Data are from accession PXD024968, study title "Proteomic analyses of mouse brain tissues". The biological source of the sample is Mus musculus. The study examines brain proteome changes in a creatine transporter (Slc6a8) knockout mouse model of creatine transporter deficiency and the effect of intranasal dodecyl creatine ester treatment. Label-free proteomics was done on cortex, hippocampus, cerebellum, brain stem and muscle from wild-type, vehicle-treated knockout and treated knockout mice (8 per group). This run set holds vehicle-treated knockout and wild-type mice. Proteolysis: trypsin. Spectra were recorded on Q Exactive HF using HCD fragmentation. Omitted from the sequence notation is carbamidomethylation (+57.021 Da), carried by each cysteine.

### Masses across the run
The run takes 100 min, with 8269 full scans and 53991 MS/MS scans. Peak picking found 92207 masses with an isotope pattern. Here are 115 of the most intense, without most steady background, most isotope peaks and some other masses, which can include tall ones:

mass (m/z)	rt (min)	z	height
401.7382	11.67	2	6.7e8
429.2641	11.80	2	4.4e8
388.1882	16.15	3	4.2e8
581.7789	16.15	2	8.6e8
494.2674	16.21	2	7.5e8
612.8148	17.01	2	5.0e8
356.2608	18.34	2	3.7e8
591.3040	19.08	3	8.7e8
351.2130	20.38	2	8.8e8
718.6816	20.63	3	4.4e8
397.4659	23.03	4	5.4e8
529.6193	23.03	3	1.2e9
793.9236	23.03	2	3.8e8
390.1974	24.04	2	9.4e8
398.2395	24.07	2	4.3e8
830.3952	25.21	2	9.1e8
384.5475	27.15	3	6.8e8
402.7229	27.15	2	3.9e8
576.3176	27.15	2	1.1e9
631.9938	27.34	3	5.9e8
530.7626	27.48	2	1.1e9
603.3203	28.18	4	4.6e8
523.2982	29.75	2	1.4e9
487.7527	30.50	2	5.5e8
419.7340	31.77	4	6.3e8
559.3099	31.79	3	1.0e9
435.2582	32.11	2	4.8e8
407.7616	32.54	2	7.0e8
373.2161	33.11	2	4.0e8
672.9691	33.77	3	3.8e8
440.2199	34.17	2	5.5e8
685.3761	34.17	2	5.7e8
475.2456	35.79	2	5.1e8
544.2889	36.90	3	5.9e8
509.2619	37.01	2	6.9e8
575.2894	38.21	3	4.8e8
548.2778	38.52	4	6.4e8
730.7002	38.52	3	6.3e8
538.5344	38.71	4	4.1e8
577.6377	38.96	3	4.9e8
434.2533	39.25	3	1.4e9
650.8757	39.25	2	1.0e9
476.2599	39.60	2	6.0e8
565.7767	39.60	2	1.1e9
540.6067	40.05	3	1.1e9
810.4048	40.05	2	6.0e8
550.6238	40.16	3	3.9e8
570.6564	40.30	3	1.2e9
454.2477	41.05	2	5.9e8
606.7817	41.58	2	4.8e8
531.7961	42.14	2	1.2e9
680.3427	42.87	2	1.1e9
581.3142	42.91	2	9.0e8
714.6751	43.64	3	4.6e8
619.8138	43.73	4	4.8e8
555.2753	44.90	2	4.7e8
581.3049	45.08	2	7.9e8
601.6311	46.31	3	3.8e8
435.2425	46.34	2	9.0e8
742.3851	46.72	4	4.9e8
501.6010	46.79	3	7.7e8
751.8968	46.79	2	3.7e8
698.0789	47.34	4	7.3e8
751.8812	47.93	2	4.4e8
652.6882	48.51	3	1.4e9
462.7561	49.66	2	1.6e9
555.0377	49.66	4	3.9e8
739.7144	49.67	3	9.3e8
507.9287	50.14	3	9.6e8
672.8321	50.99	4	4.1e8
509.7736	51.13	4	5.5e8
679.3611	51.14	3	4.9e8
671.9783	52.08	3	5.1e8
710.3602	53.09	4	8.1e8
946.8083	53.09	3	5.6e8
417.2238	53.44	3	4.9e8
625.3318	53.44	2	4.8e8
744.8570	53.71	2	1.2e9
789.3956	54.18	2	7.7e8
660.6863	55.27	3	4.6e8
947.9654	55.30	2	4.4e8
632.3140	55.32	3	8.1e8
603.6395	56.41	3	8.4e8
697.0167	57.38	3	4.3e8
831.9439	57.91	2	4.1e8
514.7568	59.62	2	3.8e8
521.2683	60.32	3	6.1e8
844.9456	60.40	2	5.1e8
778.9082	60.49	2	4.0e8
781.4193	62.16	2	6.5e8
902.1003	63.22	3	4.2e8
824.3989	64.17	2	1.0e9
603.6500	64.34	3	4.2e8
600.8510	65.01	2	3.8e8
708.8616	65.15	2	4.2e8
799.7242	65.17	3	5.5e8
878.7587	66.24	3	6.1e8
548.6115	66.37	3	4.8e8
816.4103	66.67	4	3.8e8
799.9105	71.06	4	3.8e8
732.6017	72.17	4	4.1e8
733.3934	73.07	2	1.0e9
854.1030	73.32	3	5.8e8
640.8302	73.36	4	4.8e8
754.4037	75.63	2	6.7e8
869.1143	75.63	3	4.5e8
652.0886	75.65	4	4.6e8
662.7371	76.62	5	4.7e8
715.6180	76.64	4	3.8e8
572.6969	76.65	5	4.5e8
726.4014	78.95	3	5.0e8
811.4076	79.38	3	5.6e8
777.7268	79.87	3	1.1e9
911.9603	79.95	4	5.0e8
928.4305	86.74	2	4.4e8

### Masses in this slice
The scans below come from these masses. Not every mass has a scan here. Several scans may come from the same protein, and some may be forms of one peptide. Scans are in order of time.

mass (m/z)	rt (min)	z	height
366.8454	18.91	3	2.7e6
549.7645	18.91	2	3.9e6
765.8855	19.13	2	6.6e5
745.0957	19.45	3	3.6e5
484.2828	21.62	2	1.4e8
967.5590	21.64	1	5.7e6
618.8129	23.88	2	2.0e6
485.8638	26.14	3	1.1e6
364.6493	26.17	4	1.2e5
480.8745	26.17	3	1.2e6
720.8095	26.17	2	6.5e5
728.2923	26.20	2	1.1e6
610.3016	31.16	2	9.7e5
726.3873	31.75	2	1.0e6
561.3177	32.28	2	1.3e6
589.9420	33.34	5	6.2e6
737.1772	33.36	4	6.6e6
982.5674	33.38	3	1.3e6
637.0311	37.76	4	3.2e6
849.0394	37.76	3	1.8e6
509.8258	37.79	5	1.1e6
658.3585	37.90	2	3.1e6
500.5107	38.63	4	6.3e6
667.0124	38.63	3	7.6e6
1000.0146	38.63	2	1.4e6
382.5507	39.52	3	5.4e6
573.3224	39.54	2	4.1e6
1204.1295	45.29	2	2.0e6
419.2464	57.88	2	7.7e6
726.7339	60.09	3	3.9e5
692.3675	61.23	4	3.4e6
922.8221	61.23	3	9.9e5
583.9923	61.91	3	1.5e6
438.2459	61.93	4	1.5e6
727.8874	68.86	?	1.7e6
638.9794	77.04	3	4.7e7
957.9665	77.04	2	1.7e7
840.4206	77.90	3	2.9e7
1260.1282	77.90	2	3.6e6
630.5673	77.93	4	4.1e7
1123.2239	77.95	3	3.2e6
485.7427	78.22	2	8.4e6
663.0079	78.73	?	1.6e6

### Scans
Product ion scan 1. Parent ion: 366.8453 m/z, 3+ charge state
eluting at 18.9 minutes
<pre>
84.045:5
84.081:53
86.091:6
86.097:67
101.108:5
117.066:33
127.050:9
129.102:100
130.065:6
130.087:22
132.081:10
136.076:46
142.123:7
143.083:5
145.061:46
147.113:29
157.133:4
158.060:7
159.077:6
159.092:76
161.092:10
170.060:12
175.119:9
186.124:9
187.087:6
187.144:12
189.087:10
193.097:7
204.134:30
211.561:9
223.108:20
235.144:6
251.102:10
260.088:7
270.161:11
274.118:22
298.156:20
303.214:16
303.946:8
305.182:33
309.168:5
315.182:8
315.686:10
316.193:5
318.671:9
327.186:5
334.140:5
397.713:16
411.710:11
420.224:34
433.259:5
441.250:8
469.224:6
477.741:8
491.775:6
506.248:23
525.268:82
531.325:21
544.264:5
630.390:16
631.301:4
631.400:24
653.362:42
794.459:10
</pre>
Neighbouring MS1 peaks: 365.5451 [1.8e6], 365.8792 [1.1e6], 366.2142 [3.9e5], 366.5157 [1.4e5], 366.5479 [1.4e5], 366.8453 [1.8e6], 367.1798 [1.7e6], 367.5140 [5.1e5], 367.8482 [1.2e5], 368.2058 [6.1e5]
Potential peptides:
1. SGDWKGYTGK, 99%
Labelled peaks: 84.08 [K-NH3 immonium]; 101.11 [K immonium]; 117.07 [a_2]; 127.05 [b_2-H2O]; 129.10 [y_1-H2O]; 130.09 [y_1-NH3]; 136.08 [Y immonium]; 145.06 [b_2]; 147.11 [y_1]; 159.08 [TG internal]; 159.09 [W immonium]; 186.12 [y_2-H2O]; 204.13 [y_2]; 260.09 [b_3]; 305.18 [y_3]; 315.18 [WK internal]; 318.67 [y_6-NH3^2+]; 327.19 [y_6^2+]; 411.71 [y_7-NH3^2+]; 420.22 [y_7^2+]; 469.22 [y_8-NH3^2+]; 477.74 [y_8^2+]; 506.25 [y_9^2+]; 525.27 [y_5]; 653.36 [y_6]

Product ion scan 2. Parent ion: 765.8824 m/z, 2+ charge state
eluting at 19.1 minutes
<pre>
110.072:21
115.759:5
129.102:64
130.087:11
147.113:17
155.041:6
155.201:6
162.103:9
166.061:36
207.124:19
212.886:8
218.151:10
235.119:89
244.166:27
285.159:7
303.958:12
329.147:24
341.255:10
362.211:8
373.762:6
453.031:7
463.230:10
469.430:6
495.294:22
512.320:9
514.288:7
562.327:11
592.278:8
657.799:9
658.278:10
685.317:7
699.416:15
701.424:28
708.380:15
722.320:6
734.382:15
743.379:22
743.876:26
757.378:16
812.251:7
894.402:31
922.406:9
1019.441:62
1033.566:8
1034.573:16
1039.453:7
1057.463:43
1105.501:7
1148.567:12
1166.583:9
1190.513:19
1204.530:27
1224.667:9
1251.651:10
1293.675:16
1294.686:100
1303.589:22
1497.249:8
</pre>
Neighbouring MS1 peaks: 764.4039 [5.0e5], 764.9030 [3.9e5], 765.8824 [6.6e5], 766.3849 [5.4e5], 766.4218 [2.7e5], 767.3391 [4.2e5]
Potential peptides:
1. KVLGNPSNEEMNAK, 99%
Labelled peaks: 129.10 [y_1-H2O]; 130.09 [y_1-NH3]; 147.11 [y_1]; 218.15 [y_2]; 341.26 [b_3]; 463.23 [y_4]; 495.29 [b_5-NH3]; 512.32 [b_5]; 592.28 [y_5]; 757.38 [precursor-NH3^2+]; 922.41 [y_8]; 1019.44 [y_9]; 1190.51 [y_11]; 1303.59 [y_12]

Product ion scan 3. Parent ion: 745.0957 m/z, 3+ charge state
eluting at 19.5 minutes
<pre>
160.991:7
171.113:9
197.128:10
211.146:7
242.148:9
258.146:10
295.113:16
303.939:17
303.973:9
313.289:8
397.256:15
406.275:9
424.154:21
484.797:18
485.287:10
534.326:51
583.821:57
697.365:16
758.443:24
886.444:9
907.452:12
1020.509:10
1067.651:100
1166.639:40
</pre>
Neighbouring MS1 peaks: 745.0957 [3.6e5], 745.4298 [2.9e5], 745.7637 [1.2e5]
Potential peptides: unidentified

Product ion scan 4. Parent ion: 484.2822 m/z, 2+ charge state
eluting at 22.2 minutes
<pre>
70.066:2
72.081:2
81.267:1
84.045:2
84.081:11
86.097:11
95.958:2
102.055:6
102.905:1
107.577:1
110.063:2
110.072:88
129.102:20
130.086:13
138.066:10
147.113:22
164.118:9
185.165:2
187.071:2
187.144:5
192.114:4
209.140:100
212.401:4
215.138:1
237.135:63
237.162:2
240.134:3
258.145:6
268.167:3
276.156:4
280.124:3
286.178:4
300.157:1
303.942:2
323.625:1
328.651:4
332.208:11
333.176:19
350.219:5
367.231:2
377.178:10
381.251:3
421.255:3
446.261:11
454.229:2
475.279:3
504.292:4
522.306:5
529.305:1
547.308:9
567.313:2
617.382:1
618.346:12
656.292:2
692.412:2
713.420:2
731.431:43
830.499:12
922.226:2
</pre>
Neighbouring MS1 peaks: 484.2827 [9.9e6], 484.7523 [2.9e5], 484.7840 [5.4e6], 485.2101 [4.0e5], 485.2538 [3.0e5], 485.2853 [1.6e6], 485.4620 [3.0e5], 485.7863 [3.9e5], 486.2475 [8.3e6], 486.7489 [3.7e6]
Potential peptides:
1. HVLATLGEK, 99%
Labelled peaks: 72.08 [V immonium]; 84.05 [E-H2O immonium]; 84.08 [K-NH3 immonium]; 86.10 [L/I immonium]; 102.06 [E immonium]; 110.07 [H immonium]; 129.10 [y_1-H2O]; 130.09 [y_1-NH3]; 147.11 [y_1]; 187.07 [GE internal]; 187.14 [TL-CO internal]; 209.14 [a_2]; 215.14 [TL internal]; 237.14 [b_2]; 258.15 [y_2-H2O]; 268.17 [LAT-H2O internal]; 276.16 [y_2]; 286.18 [LAT internal]; 300.16 [LGE internal]; 332.21 [b_3-H2O]; 333.18 [y_3]; 350.22 [b_3]; 421.26 [b_4]; 446.26 [y_4]; 475.28 [precursor-H2O^2+]; 504.29 [b_5-H2O]; 522.31 [b_5]; 547.31 [y_5]; 617.38 [b_6-H2O]; 618.35 [y_6]; 692.41 [b_7]; 713.42 [y_7-H2O]; 731.43 [y_7]; 830.50 [y_8]

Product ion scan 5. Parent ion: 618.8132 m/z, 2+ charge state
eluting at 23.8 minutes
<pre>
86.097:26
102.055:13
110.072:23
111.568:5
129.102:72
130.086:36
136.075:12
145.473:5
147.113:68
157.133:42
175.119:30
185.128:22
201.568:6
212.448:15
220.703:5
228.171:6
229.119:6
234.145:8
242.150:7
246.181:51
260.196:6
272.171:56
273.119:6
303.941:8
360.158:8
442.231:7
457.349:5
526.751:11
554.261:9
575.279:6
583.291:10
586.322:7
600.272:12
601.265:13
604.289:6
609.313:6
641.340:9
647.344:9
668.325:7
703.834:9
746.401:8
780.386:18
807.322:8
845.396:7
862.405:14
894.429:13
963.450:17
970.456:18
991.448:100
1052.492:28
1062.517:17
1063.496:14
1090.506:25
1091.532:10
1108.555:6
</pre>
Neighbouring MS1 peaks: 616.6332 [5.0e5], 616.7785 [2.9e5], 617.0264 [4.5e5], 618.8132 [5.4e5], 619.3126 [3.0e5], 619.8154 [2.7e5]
Potential peptides:
1. ALGTNPTNAEVK with a sodium ion in place of a proton (+21.982 Da) (unlocalised), 90%
Labelled peaks: 86.10 [L/I immonium]; 129.10 [y_1-H2O]; 130.09 [y_1-NH3]; 147.11 [y_1]; 157.13 [a_2]; 185.13 [b_2]; 228.17 [y_2-H2O]; 242.15 [b_3]; 246.18 [y_2]; 273.12 [GTN internal]; 526.75 [y_10^2+]; 583.29 [y_11^2+]; 780.39 [y_7]; 894.43 [y_8]; 963.45 [a_10]; 991.45 [b_10]; 1052.49 [y_10]; 1062.52 [a_11]; 1090.51 [b_11]

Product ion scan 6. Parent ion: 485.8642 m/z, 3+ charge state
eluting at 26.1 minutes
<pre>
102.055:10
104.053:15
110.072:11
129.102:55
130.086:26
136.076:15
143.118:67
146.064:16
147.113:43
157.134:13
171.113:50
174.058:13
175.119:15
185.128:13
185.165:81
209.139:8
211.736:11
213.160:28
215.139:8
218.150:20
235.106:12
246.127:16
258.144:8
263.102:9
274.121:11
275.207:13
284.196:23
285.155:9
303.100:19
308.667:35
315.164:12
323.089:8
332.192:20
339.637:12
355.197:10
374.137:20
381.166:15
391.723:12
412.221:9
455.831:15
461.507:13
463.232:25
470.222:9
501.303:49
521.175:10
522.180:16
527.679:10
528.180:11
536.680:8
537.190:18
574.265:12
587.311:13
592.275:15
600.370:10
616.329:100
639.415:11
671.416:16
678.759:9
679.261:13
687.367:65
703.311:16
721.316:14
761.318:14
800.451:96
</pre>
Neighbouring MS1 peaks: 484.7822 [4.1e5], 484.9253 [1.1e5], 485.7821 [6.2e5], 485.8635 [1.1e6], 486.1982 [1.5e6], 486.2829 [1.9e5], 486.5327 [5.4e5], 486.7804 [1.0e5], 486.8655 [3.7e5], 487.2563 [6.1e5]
Relative to scan 2, the neutral mass is about 75.18 Da lighter. The peaks in common include scan 2's y_1, y_2, y_4 and y_5.
Potential peptides:
1. VLGNPSNEEMNAK, carrying an iron(III) ion in place of three protons (+52.911 Da) at an undetermined site, 90%
Labelled peaks: 102.06 [E immonium]; 104.05 [M immonium]; 129.10 [y_1-H2O]; 130.09 [y_1-NH3]; 147.11 [y_1]; 185.17 [a_2]; 213.16 [b_2]; 218.15 [y_2]; 285.16 [LGN internal]; 315.16 [y_3-NH3]; 332.19 [y_3]; 463.23 [y_4]; 527.68 [y_9-H2O^2+]; 528.18 [y_9-H2O^2+ isotope]; 536.68 [y_9^2+]; 574.27 [y_5-H2O]; 592.28 [y_5]; 678.76 [y_12^2+]; 679.26 [y_12^2+ isotope]

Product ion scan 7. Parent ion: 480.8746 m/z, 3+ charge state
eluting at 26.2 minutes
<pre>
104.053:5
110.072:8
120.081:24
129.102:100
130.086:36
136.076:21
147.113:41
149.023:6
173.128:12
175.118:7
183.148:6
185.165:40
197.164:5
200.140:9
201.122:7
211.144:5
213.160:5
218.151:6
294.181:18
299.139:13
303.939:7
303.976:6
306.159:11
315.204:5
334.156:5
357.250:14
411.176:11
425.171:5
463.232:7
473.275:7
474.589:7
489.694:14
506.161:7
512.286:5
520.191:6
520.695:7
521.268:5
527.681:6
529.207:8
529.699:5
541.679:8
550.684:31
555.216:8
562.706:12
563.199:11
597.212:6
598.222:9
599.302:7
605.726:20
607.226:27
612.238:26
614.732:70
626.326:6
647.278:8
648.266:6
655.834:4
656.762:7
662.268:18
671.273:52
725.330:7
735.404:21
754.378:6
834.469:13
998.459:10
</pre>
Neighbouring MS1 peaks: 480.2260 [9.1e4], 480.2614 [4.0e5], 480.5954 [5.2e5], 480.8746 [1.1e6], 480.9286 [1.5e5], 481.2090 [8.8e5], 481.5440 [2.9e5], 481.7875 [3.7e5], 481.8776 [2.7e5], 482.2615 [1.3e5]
Compared with scan 6, the neutral mass is about 14.97 Da lighter. Recurring here: scan 6's b_2, y_1, y_2 and y_4. Moved by the same mass, divided by the ion's charge: scan 6's y_9^2+ to 529.21, y_12^2+ to 671.27.
Potential peptides:
1. VLGNPSNEEMNAK with a calcium ion in place of two protons (+37.947 Da); the site is not settled, 90%
Labelled peaks: 104.05 [M immonium]; 129.10 [y_1-H2O]; 130.09 [y_1-NH3]; 147.11 [y_1]; 185.17 [a_2]; 200.14 [y_2-H2O]; 201.12 [y_2-NH3]; 213.16 [b_2]; 218.15 [y_2]; 463.23 [y_4]; 520.19 [y_9-H2O^2+]; 520.70 [y_9-NH3^2+]; 529.21 [y_9^2+]; 605.73 [y_11-H2O^2+]; 614.73 [y_11^2+]; 662.27 [y_12-H2O^2+]; 671.27 [y_12^2+]

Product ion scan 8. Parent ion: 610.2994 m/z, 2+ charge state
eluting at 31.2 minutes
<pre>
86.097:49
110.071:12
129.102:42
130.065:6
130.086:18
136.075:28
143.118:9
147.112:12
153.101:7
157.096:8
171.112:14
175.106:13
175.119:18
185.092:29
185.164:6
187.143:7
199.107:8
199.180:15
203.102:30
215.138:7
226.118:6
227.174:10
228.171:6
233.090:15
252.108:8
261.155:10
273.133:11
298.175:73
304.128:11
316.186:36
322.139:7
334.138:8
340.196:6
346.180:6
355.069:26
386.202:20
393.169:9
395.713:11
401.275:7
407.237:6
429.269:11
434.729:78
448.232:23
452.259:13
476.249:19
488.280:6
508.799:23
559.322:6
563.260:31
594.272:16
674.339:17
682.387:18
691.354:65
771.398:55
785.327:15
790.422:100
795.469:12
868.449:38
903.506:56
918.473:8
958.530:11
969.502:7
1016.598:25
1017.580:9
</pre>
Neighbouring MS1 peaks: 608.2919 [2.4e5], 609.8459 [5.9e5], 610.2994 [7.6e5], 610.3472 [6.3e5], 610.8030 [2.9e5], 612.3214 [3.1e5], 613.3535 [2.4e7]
Potential peptides:
1. YSTPPGEALER, 99%
Labelled peaks: 86.10 [L/I immonium]; 136.08 [Y immonium]; 175.12 [y_1]; 233.09 [b_2-H2O]; 334.14 [b_3-H2O]; 386.20 [y_7^2+]; 434.73 [y_8^2+]; 476.25 [y_9-H2O^2+]; 488.28 [y_4]; 674.34 [y_6]; 771.40 [y_7]; 868.45 [y_8]; 969.50 [y_9]
Probable co-eluting peptide: TTLIVKDCIR, 2+, precursor 609.84. Ions: 203.10 [b_2]; 316.19 [b_3]; 429.27 [b_4]; 448.23 [y_3]; 563.26 [y_4]; 691.35 [y_5]; 790.42 [y_6]; 903.51 [y_7]

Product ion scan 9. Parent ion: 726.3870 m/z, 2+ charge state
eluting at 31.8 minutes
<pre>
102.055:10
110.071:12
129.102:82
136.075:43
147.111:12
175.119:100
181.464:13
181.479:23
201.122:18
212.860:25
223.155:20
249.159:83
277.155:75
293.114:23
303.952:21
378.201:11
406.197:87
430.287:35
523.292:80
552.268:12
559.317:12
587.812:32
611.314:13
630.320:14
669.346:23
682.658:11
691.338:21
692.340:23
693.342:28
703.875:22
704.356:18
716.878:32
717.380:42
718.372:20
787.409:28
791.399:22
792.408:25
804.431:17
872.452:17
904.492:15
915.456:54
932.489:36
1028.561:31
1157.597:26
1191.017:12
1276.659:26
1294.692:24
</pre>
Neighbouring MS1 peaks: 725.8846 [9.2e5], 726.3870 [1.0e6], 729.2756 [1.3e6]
Potential peptides: not identified

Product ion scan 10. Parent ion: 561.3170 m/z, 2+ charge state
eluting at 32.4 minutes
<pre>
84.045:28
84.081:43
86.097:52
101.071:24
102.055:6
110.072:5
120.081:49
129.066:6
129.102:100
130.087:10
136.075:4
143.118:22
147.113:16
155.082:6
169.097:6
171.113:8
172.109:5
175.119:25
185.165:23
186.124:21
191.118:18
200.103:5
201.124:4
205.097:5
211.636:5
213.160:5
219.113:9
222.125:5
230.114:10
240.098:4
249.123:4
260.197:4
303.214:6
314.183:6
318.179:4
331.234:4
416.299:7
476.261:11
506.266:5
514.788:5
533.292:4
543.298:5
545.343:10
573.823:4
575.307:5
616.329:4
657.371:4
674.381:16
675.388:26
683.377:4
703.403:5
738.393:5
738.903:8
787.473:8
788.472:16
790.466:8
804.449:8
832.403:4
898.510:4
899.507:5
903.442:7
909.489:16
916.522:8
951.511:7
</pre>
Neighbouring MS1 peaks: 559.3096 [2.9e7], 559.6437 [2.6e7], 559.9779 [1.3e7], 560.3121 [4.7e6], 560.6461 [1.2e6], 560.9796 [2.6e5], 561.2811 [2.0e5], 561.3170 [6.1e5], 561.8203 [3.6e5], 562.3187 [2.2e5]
Potential peptides:
1. GIFTKEDALK, 90%
Labelled peaks: 84.05 [E-H2O immonium]; 84.08 [K-NH3 immonium]; 86.10 [L/I immonium]; 102.06 [E immonium]; 120.08 [F immonium]; 129.10 [y_1-H2O]; 130.09 [y_1-NH3]; 143.12 [a_2]; 147.11 [y_1]; 171.11 [b_2]; 260.20 [y_2]; 318.18 [b_3]; 331.23 [y_3]; 476.26 [y_8^2+]; 575.31 [y_5]; 703.40 [y_6]; 804.45 [y_7]; 951.51 [y_8]

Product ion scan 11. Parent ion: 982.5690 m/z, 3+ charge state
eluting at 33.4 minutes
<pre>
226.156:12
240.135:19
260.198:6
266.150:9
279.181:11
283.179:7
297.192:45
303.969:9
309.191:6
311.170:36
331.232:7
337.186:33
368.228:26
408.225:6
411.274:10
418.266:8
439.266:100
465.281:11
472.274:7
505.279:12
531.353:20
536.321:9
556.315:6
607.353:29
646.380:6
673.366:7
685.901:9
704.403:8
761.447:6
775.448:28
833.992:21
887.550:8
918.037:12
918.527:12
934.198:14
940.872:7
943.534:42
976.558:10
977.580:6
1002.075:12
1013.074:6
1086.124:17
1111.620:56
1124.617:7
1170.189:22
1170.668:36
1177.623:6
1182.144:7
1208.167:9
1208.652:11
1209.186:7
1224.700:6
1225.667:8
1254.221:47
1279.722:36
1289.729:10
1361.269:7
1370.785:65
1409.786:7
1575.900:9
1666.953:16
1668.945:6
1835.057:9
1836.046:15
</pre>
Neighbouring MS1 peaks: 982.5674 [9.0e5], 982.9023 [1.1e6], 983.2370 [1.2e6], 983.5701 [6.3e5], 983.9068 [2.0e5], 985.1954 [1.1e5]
Potential peptides:
1. KPAAAPAPAPAPAPAPAKPKEEKIDLSAIK, 98%
Labelled peaks: 226.16 [b_2]; 240.14 [PAA internal]; 260.20 [y_2]; 266.15 [PAP internal]; 279.18 [b_3-H2O]; 297.19 [b_3]; 311.17 [PAAA internal]; 331.23 [y_3]; 337.19 [APAP internal]; 368.23 [b_4]; 408.23 [PAAAP internal]; 411.27 [a_5]; 418.27 [y_4]; 439.27 [b_5]; 465.28 [PAPAK internal]; 472.27 [b_11^2+]; 505.28 [PAPAPA internal]; 531.35 [y_5]; 536.32 [b_6]; 556.32 [b_13^2+]; 607.35 [b_7]; 646.38 [y_6]; 685.90 [y_12^2+]; 704.40 [b_8]; 775.45 [b_9]; 833.99 [y_15^2+]; 887.55 [y_8]; 918.04 [y_17^2+]; 943.53 [b_11]; 976.56 [precursor-H2O^3+]; 1002.08 [y_19^2+]; 1086.12 [y_21^2+]; 1111.62 [b_13]; 1170.19 [y_23^2+]; 1208.17 [b_25^2+]; 1254.22 [y_25^2+]; 1279.72 [b_15]; 1289.73 [y_26^2+]; 1370.79 [y_12]; 1575.90 [b_18]; 1666.95 [y_15]; 1835.06 [y_17]; 1836.05 [y_17 isotope]

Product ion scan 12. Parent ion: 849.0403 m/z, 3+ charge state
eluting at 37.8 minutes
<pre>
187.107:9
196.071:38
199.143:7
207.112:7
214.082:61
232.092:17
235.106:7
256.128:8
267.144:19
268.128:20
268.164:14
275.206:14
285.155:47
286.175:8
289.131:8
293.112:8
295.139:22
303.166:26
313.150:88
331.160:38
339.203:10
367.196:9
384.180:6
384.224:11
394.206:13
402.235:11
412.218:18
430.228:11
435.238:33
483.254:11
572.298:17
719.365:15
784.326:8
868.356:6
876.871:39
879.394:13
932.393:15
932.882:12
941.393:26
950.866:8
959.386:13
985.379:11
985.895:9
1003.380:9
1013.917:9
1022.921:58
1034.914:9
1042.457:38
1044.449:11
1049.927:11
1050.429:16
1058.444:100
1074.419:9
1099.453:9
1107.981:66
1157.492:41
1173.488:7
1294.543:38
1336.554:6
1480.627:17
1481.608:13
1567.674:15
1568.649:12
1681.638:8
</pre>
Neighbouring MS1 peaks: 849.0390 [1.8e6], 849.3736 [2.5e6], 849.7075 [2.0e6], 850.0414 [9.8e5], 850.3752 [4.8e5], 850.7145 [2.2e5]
Potential peptides:
1. GSSVVAYEGQSWHDYCFHCKK, 99%
Labelled peaks: 187.11 [SV internal]; 199.14 [VV internal]; 207.11 [AY-CO internal]; 214.08 [b_3-H2O]; 232.09 [b_3]; 235.11 [AY internal]; 268.16 [SVV-H2O internal]; 275.21 [y_2]; 286.18 [SVV internal]; 289.13 [CK internal]; 293.11 [YE internal]; 303.17 [a_4]; 313.15 [b_4-H2O]; 331.16 [b_4]; 402.24 [a_5]; 412.22 [b_5-H2O]; 430.23 [b_5]; 435.24 [y_3]; 483.25 [b_6-H2O]; 572.30 [y_4]; 719.37 [y_5]; 784.33 [y_11^2+]; 868.36 [y_13-NH3^2+]; 876.87 [y_13^2+]; 879.39 [y_6]; 932.39 [y_14-H2O^2+]; 932.88 [y_14-NH3^2+]; 941.39 [y_14^2+]; 1013.92 [y_15-H2O^2+]; 1022.92 [y_15^2+]; 1042.46 [y_7]; 1049.93 [y_16-NH3^2+]; 1050.43 [y_16-NH3^2+ isotope]; 1058.44 [y_16^2+]; 1099.45 [y_17-NH3^2+]; 1107.98 [y_17^2+]; 1157.49 [y_8]; 1294.54 [y_9]; 1480.63 [y_10]; 1567.67 [y_11]

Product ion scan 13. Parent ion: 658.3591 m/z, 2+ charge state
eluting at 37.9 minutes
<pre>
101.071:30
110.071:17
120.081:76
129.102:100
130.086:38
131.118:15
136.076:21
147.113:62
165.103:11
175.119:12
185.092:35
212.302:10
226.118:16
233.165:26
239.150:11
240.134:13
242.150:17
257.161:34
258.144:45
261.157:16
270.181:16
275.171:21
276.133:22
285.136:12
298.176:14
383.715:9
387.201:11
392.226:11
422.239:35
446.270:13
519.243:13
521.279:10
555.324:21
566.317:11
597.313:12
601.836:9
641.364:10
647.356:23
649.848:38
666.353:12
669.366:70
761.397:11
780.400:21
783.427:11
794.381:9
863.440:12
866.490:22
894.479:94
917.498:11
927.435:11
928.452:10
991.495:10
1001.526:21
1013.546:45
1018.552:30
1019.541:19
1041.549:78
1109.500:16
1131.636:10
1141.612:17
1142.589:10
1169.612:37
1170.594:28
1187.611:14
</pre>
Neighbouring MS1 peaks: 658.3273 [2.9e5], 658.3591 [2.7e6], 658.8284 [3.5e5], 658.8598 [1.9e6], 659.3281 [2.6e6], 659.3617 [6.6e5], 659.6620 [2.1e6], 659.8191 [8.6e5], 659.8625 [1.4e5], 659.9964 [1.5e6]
Potential peptides:
1. (ac)-AALTRNPQFQK, 99%
Labelled peaks: 101.07 [Q immonium]; 120.08 [F immonium]; 129.10 [y_1-H2O]; 130.09 [y_1-NH3]; 147.11 [y_1]; 185.09 [b_2]; 226.12 [PQ internal]; 257.16 [y_2-H2O]; 258.14 [y_2-NH3]; 270.18 [a_3]; 275.17 [y_2]; 276.13 [QF internal]; 298.18 [b_3]; 383.72 [b_7^2+]; 422.24 [y_3]; 521.28 [b_9^2+]; 555.32 [b_5]; 566.32 [y_9^2+]; 601.84 [y_10^2+]; 647.36 [y_5]; 649.85 [precursor-NH3^2+]; 669.37 [b_6]; 761.40 [y_6]; 866.49 [a_8]; 894.48 [b_8]; 917.50 [y_7]; 1001.53 [y_8-NH3]; 1018.55 [y_8]; 1041.55 [b_9]; 1131.64 [y_9]; 1141.61 [a_10]; 1169.61 [b_10]

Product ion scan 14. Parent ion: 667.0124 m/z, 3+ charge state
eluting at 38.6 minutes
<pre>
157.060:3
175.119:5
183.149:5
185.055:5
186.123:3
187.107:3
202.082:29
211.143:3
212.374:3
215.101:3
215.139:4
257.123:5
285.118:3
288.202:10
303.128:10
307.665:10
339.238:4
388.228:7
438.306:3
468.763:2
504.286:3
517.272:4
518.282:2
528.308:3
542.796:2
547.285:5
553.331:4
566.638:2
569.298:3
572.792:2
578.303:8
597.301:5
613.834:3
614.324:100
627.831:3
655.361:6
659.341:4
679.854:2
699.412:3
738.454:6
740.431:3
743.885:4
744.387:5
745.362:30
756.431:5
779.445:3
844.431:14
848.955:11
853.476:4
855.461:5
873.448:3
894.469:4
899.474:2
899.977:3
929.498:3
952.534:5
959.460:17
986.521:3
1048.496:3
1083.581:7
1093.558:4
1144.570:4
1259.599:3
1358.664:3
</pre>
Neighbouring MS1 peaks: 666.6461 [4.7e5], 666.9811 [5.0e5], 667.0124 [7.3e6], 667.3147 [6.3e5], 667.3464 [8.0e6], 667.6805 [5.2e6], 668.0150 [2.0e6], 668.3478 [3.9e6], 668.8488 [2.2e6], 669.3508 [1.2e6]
Potential peptides:
1. SNTPIKVDGKDVMPEVNR, 99%
Labelled peaks: 175.12 [y_1]; 183.15 [PI-CO internal]; 185.06 [b_2-NH3]; 186.12 [GK internal]; 187.11 [VD-CO internal]; 202.08 [b_2]; 211.14 [PI internal]; 215.10 [VD internal]; 285.12 [b_3-H2O]; 303.13 [b_3]; 307.67 [y_5^2+]; 339.24 [PIK internal]; 388.23 [y_3]; 438.31 [PIKV internal]; 517.27 [y_4]; 553.33 [PIKVD internal]; 569.30 [b_11-H2O^2+]; 572.79 [y_10^2+]; 578.30 [b_11^2+]; 597.30 [y_5-NH3]; 614.32 [y_5]; 627.83 [b_12^2+]; 740.43 [b_7]; 743.89 [y_13^2+]; 744.39 [y_13^2+ isotope]; 745.36 [y_6]; 844.43 [y_7]; 848.96 [y_15^2+]; 855.46 [b_8]; 894.47 [b_9-H2O]; 899.47 [y_16^2+]; 899.98 [y_16^2+ isotope]; 959.46 [y_8]; 1144.57 [y_10]; 1259.60 [y_11]; 1358.66 [y_12]

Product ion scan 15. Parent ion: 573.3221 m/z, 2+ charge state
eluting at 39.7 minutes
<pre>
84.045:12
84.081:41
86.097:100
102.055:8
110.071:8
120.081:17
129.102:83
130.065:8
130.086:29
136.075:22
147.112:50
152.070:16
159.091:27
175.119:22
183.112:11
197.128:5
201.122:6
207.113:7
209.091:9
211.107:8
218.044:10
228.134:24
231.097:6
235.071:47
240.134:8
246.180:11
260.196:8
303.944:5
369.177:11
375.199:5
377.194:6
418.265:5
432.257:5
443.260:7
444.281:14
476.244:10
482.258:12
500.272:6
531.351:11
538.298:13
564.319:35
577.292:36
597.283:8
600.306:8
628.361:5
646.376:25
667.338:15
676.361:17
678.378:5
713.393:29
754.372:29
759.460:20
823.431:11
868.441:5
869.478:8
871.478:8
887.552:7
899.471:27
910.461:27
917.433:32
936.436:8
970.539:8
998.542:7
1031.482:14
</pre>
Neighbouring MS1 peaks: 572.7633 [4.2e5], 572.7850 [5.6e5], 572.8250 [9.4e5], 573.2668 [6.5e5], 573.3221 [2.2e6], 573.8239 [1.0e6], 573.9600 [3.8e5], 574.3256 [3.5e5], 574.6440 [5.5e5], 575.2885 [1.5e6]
Relative to scan 11, the neutral mass is about 1800.06 Da lighter. Recurring here: that scan's y_2, y_4, y_5, y_6 and y_8.
Potential peptides:
1. EEKIDLSAIK, 99%
Labelled peaks: 84.05 [E-H2O immonium]; 84.08 [K-NH3 immonium]; 86.10 [L/I immonium]; 102.06 [a_1]; 129.10 [y_1-H2O]; 130.09 [y_1-NH3]; 147.11 [y_1]; 231.10 [a_2]; 260.20 [y_2]; 369.18 [b_3-H2O]; 418.27 [y_4]; 444.28 [y_8^2+]; 482.26 [b_4-H2O]; 500.27 [b_4]; 531.35 [y_5]; 564.32 [precursor-H2O^2+]; 597.28 [b_5-H2O]; 628.36 [y_6-H2O]; 646.38 [y_6]; 759.46 [y_7]; 868.44 [b_8-H2O]; 887.55 [y_8]
Probable co-eluting peptide: INYSESLYR, 2+, precursor 572.79. Ions: 175.12 [y_1]; 228.13 [b_2]; 538.30 [y_4]; 667.34 [y_5]; 754.37 [y_6]; 917.43 [y_7]; 1031.48 [y_8]

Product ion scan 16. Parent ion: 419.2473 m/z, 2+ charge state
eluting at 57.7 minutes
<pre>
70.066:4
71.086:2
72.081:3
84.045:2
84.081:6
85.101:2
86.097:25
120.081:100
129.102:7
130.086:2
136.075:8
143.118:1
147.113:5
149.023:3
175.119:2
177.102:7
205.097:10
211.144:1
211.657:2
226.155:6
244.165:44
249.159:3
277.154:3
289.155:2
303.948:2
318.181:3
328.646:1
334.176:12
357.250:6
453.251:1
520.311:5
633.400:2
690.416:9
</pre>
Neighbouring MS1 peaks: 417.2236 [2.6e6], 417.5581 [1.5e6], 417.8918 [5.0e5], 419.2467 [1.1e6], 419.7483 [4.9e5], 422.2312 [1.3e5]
Potential peptides:
1. FGLYLPK, 99%
Labelled peaks: 70.07 [P immonium]; 84.08 [K-NH3 immonium]; 86.10 [L/I immonium]; 120.08 [F immonium]; 129.10 [y_1-H2O]; 130.09 [y_1-NH3]; 136.08 [Y immonium]; 147.11 [y_1]; 177.10 [a_2]; 205.10 [b_2]; 211.14 [LP internal]; 226.16 [y_2-H2O]; 244.17 [y_2]; 249.16 [LY-CO internal]; 277.15 [LY internal]; 318.18 [b_3]; 334.18 [GLY internal]; 357.25 [y_3]; 520.31 [y_4]; 633.40 [y_5]; 690.42 [y_6]

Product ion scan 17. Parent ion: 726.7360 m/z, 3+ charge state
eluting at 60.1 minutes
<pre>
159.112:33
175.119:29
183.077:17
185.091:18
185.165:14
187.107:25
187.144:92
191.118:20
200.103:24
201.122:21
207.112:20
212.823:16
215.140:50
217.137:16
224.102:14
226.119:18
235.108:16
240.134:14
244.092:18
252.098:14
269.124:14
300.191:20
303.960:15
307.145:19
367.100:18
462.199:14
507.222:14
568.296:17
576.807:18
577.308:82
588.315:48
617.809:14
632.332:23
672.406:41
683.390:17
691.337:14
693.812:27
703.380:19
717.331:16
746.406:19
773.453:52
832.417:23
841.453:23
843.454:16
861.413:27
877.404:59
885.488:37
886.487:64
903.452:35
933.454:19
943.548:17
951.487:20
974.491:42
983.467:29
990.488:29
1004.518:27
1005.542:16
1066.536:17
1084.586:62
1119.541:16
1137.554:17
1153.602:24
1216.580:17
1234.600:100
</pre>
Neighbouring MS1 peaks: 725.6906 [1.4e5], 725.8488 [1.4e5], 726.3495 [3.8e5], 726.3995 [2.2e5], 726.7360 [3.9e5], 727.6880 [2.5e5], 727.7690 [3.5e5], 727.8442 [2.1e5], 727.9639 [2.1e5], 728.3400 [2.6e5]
Potential peptides:
1. SVLMGTKDTVTTGLTGAINVAK as its M+1 isotope, 85%
Labelled peaks: 159.11 [y_3^2+]; 187.11 [b_2]; 201.12 [y_2-NH3]; 300.19 [b_3]; 672.41 [y_7]; 773.45 [y_8]; 832.42 [b_8]; 933.45 [b_9]; 943.55 [y_10]

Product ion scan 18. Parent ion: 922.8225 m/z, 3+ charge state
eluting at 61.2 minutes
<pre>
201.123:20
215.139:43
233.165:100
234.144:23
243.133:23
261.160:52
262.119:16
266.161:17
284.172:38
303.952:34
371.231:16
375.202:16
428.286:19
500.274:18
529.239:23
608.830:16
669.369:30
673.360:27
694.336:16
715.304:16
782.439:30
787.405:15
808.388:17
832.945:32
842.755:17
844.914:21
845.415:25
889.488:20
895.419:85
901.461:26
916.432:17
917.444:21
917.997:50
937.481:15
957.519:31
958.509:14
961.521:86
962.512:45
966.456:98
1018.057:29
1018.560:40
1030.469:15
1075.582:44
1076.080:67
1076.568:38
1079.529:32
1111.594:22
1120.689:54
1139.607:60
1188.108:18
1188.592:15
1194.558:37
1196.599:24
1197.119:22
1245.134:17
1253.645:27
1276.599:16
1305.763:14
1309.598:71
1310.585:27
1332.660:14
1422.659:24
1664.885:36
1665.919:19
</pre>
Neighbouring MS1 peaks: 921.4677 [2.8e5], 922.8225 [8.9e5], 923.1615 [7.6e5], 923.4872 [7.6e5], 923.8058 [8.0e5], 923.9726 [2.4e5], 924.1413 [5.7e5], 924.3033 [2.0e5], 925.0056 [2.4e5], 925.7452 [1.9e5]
Potential peptides:
1. IFNNGADLSGITEENAPLKLSQAVHK, 99%
Labelled peaks: 201.12 [LS internal]; 215.14 [IT internal]; 233.17 [a_2]; 261.16 [b_2]; 262.12 [FN internal]; 266.16 [y_2-H2O]; 284.17 [y_2]; 371.23 [LSGI internal]; 375.20 [b_3]; 529.24 [b_5-NH3]; 669.37 [y_6]; 715.30 [b_7-NH3]; 782.44 [y_7]; 832.95 [y_15^2+]; 845.42 [b_8]; 889.49 [y_16^2+]; 918.00 [y_17^2+]; 961.52 [y_18^2+]; 1018.06 [y_19^2+]; 1018.56 [y_19^2+ isotope]; 1075.58 [y_20^2+]; 1076.08 [y_20^2+ isotope]; 1120.69 [y_10]; 1139.61 [y_22^2+]; 1188.11 [y_23-NH3^2+]; 1245.13 [y_24-NH3^2+]; 1253.65 [y_24^2+]; 1305.76 [y_12]; 1332.66 [b_13]; 1664.89 [y_15]

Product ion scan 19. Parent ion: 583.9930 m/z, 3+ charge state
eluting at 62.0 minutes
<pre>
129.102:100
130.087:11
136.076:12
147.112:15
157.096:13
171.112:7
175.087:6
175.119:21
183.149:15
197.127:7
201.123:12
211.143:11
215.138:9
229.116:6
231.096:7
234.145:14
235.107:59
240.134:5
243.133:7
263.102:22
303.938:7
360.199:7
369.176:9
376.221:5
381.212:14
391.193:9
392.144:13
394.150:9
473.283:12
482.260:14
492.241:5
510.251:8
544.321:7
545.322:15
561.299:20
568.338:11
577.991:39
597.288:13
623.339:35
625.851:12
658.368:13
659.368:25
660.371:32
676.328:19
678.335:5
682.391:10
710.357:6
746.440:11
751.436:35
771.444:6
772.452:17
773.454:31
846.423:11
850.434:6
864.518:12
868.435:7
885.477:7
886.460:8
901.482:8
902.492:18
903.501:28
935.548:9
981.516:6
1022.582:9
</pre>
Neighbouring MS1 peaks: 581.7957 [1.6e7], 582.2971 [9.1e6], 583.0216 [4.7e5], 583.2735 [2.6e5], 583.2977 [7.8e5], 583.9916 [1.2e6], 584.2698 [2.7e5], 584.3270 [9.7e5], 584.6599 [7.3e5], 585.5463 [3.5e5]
Compared with scan 15, this peptide measures about 604.33 Da heavier. The peaks in common include scan 15's y_1. Shifted by that mass, divided by the ion's charge: that scan's y_2 to 864.52 (y_7 here), y_4 to 1022.58 (y_9 here), y_8^2+ to 746.44 (y_13^2+ here).
Potential peptides:
1. EEKIDLSAIKIEFSK, 99%
Labelled peaks: 129.10 [y_1-H2O]; 130.09 [y_1-NH3]; 147.11 [y_1]; 231.10 [a_2]; 234.15 [y_2]; 369.18 [b_3-H2O]; 376.22 [y_6^2+]; 381.21 [y_3]; 482.26 [b_4-H2O]; 492.24 [y_4-H2O]; 510.25 [y_4]; 568.34 [y_10^2+]; 577.99 [precursor-H2O^3+]; 597.29 [b_5-H2O]; 623.34 [y_5]; 625.85 [y_11^2+]; 682.39 [y_12^2+]; 746.44 [y_13^2+]; 751.44 [y_6]; 864.52 [y_7]; 868.44 [b_8-H2O]; 886.46 [b_8]; 935.55 [y_8]; 981.52 [b_9-H2O]; 1022.58 [y_9]

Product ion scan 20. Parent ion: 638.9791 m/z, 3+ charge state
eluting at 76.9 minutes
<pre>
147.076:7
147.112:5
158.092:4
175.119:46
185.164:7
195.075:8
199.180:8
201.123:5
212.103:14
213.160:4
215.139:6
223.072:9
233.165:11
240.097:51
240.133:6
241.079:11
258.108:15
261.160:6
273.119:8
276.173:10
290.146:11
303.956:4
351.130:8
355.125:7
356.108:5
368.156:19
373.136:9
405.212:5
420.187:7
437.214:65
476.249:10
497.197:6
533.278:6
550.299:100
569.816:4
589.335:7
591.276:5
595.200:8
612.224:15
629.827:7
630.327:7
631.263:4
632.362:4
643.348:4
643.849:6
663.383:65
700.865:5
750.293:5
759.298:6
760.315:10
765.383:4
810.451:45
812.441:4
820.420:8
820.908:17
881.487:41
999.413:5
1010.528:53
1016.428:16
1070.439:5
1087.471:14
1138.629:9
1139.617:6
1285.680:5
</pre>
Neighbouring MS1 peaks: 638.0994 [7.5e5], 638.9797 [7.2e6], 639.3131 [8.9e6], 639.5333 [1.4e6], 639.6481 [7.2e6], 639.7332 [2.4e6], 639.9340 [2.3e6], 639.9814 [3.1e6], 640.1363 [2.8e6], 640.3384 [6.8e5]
Potential peptides:
1. EQQEDFKEAFLLFDR, 99%
Labelled peaks: 158.09 [y_1-NH3]; 175.12 [y_1]; 233.17 [FL-CO internal]; 240.10 [b_2-H2O]; 241.08 [b_2-NH3]; 258.11 [b_2]; 261.16 [FL internal]; 273.12 [y_2-NH3]; 290.15 [y_2]; 355.13 [QED-H2O internal]; 368.16 [b_3-H2O]; 373.14 [QED internal]; 405.21 [FKE internal]; 420.19 [y_3-NH3]; 437.21 [y_3]; 476.25 [FKEA internal]; 497.20 [b_4-H2O]; 550.30 [y_4]; 569.82 [y_9^2+]; 612.22 [b_5-H2O]; 643.35 [y_10^2+]; 643.85 [y_10^2+ isotope]; 663.38 [y_5]; 700.87 [y_11^2+]; 759.30 [b_6-H2O]; 765.38 [y_12^2+]; 810.45 [y_6]; 820.91 [y_13-NH3^2+]; 881.49 [y_7]; 1010.53 [y_8]; 1016.43 [b_8-H2O]; 1087.47 [b_9-H2O]; 1138.63 [y_9]

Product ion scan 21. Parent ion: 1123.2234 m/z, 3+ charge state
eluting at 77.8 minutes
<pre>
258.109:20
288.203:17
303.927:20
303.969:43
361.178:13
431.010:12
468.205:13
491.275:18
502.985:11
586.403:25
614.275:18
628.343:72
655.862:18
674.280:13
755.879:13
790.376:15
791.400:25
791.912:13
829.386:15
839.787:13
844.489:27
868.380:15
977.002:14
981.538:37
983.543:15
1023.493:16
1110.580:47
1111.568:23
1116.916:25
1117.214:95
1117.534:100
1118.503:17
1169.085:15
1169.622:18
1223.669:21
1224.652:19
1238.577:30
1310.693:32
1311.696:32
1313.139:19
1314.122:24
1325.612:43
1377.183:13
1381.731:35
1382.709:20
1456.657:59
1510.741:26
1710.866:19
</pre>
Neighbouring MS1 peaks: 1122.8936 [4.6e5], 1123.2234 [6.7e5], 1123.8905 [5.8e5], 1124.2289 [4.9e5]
Potential peptides: unknown

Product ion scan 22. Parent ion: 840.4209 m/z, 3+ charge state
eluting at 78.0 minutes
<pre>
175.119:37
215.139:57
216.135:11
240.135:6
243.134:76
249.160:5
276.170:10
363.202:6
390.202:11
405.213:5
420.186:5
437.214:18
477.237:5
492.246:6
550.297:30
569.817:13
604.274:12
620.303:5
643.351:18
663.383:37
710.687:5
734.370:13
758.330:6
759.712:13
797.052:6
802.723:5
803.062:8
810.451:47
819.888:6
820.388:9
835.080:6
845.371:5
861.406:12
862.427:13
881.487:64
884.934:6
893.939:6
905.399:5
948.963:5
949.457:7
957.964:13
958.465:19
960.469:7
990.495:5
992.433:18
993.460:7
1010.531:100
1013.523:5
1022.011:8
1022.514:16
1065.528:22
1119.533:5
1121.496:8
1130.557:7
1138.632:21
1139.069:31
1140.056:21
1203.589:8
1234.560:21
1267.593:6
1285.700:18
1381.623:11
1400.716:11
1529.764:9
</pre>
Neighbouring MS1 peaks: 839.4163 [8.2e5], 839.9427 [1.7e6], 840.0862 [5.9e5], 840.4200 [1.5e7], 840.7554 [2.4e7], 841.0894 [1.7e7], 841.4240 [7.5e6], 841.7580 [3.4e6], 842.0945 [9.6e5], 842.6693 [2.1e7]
Relative to scan 20, the neutral mass is about 604.33 Da heavier. The peaks in common include scan 20's y_4, y_5, y_6, y_7, y_8, y_9, y_9^2+ and y_10^2+. Moved by the same mass: scan 20's b_2 to 862.43 (b_7 here).
Potential peptides:
1. IEFSKEQQEDFKEAFLLFDR, 99%
Labelled peaks: 175.12 [y_1]; 215.14 [a_2]; 216.14 [SK internal]; 243.13 [b_2]; 276.17 [FK internal]; 363.20 [FSK internal]; 390.20 [b_3]; 405.21 [FKE internal]; 420.19 [y_3-NH3]; 437.21 [y_3]; 477.24 [b_4]; 492.25 [EFSK internal]; 550.30 [y_4]; 569.82 [y_9^2+]; 643.35 [y_10^2+]; 663.38 [y_5]; 710.69 [y_17^3+]; 734.37 [b_6]; 759.71 [y_18^3+]; 802.72 [y_19^3+]; 803.06 [y_19^3+ isotope]; 810.45 [y_6]; 819.89 [b_13^2+]; 820.39 [b_13^2+ isotope]; 862.43 [b_7]; 881.49 [y_7]; 884.93 [y_14-NH3^2+]; 948.96 [y_15-H2O^2+]; 949.46 [y_15-NH3^2+]; 957.96 [y_15^2+]; 958.47 [y_15^2+ isotope]; 990.50 [b_8]; 1010.53 [y_8]; 1022.01 [y_16^2+]; 1022.51 [y_16^2+ isotope]; 1065.53 [y_17^2+]; 1119.53 [b_9]; 1130.56 [y_18-NH3^2+]; 1138.63 [y_9]; 1139.07 [y_18^2+]; 1203.59 [y_19^2+]; 1234.56 [b_10]; 1285.70 [y_10]; 1381.62 [b_11]; 1400.72 [y_11]; 1529.76 [y_12]

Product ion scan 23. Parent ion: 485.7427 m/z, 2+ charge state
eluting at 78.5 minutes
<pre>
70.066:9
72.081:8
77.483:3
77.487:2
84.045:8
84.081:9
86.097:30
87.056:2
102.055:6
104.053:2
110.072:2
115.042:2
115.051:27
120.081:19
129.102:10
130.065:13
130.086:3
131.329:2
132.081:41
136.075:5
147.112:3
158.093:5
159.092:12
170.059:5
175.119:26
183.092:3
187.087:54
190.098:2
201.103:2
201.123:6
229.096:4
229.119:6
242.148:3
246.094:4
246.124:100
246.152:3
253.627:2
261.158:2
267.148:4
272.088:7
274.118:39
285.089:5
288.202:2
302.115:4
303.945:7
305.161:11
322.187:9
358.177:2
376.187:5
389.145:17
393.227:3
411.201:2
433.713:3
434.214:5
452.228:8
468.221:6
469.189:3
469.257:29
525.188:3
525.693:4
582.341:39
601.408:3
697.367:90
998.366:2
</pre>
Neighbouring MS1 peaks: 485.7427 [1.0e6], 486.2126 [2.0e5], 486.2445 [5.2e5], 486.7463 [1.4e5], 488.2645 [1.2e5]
Potential peptides:
1. SWDIFFR, 99%
Labelled peaks: 86.10 [L/I immonium]; 120.08 [F immonium]; 158.09 [y_1-NH3]; 159.09 [W immonium]; 175.12 [y_1]; 201.12 [DI-CO internal]; 229.12 [DI internal]; 246.12 [a_2]; 261.16 [IF internal]; 274.12 [b_2]; 302.12 [WD internal]; 305.16 [y_2-NH3]; 322.19 [y_2]; 376.19 [DIF internal]; 389.15 [b_3]; 433.71 [y_6-NH3^2+]; 452.23 [y_3-NH3]; 469.26 [y_3]; 582.34 [y_4]; 697.37 [y_5]

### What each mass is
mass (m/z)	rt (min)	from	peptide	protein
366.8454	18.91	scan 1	SGDWKGYTGK	Gpi
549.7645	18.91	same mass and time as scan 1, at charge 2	SGDWKGYTGK	Gpi
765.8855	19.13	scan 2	KVLGNPSNEEMNAK	Myl1
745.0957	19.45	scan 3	unknown	-
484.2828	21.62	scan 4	HVLATLGEK	Myl1 (or a close relative)
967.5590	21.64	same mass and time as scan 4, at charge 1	HVLATLGEK	Myl1 (or a close relative)
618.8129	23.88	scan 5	ALGTNPTNAEVK, carrying a sodium ion in place of a proton (+21.982 Da) at an undetermined site	Myl1
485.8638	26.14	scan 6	VLGNPSNEEMNAK plus an iron(III) ion in place of three protons (+52.911 Da), site not determined	Myl1
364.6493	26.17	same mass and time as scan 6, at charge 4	VLGNPSNEEMNAK with an iron(III) ion in place of three protons (+52.911 Da) (unlocalised)	Myl1
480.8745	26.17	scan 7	VLGNPSNEEMNAK + a calcium ion in place of two protons (+37.947 Da) (site open)	Myl1
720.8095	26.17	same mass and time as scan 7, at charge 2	VLGNPSNEEMNAK with a calcium ion in place of two protons (+37.947 Da); the site is not settled	Myl1
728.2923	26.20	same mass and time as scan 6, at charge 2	VLGNPSNEEMNAK plus an iron(III) ion in place of three protons (+52.911 Da), site not determined	Myl1
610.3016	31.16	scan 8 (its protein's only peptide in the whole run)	YSTPPGEALER	Ttn (or a close relative) (rests on one peptide)
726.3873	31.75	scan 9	unknown	-
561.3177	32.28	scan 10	GIFTKEDALK	Pdhx
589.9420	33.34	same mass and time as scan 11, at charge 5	KPAAAPAPAPAPAPAPAKPKEEKIDLSAIK	Myl1
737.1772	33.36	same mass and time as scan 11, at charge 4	KPAAAPAPAPAPAPAPAKPKEEKIDLSAIK	Myl1
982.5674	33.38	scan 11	KPAAAPAPAPAPAPAPAKPKEEKIDLSAIK	Myl1
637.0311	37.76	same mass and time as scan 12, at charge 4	GSSVVAYEGQSWHDYCFHCKK	Fhl1
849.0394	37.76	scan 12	GSSVVAYEGQSWHDYCFHCKK	Fhl1
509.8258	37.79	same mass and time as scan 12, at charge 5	GSSVVAYEGQSWHDYCFHCKK	Fhl1
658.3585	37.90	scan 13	(ac)-AALTRNPQFQK	Gpi
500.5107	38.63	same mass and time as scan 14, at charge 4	SNTPIKVDGKDVMPEVNR	Gpi
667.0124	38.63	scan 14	SNTPIKVDGKDVMPEVNR	Gpi
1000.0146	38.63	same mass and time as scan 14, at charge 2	SNTPIKVDGKDVMPEVNR	Gpi
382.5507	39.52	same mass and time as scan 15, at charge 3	EEKIDLSAIK	Myl1
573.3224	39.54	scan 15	EEKIDLSAIK	Myl1
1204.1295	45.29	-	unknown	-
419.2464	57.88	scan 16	FGLYLPK	Slc25a12
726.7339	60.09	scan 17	SVLMGTKDTVTTGLTGAINVAK as its M+1 isotope	Plin4
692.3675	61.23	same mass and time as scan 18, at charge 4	IFNNGADLSGITEENAPLKLSQAVHK	Serpina1a (or a close relative)
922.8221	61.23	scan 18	IFNNGADLSGITEENAPLKLSQAVHK	Serpina1a (or a close relative)
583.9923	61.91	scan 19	EEKIDLSAIKIEFSK	Myl1
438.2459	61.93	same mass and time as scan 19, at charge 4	EEKIDLSAIKIEFSK	Myl1
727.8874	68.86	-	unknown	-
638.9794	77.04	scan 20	EQQEDFKEAFLLFDR	Myl1
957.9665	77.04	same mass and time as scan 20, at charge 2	EQQEDFKEAFLLFDR	Myl1
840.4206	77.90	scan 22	IEFSKEQQEDFKEAFLLFDR	Myl1
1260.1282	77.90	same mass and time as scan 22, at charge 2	IEFSKEQQEDFKEAFLLFDR	Myl1
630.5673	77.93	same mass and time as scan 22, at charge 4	IEFSKEQQEDFKEAFLLFDR	Myl1
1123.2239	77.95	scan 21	unknown	-
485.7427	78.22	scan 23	SWDIFFR	Ogdh
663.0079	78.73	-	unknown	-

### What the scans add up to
- Scans 1, 13 and 14: 3 peptides of Glucose-6-phosphate isomerase (Gpi, P06745). These scans cover residues 2-12, 107-124 and 138-147 of its 558 residues.
- Scans 2, 4, 5, 6, 7, 11, 15, 19, 20 and 22: 9 peptides of Myosin light chain 1/3, skeletal muscle isoform (Myl1, P05977). These scans cover residues 9-58, 75-100 and 148-156 of its 188 residues. 1 of the peptides could also come from a close relative.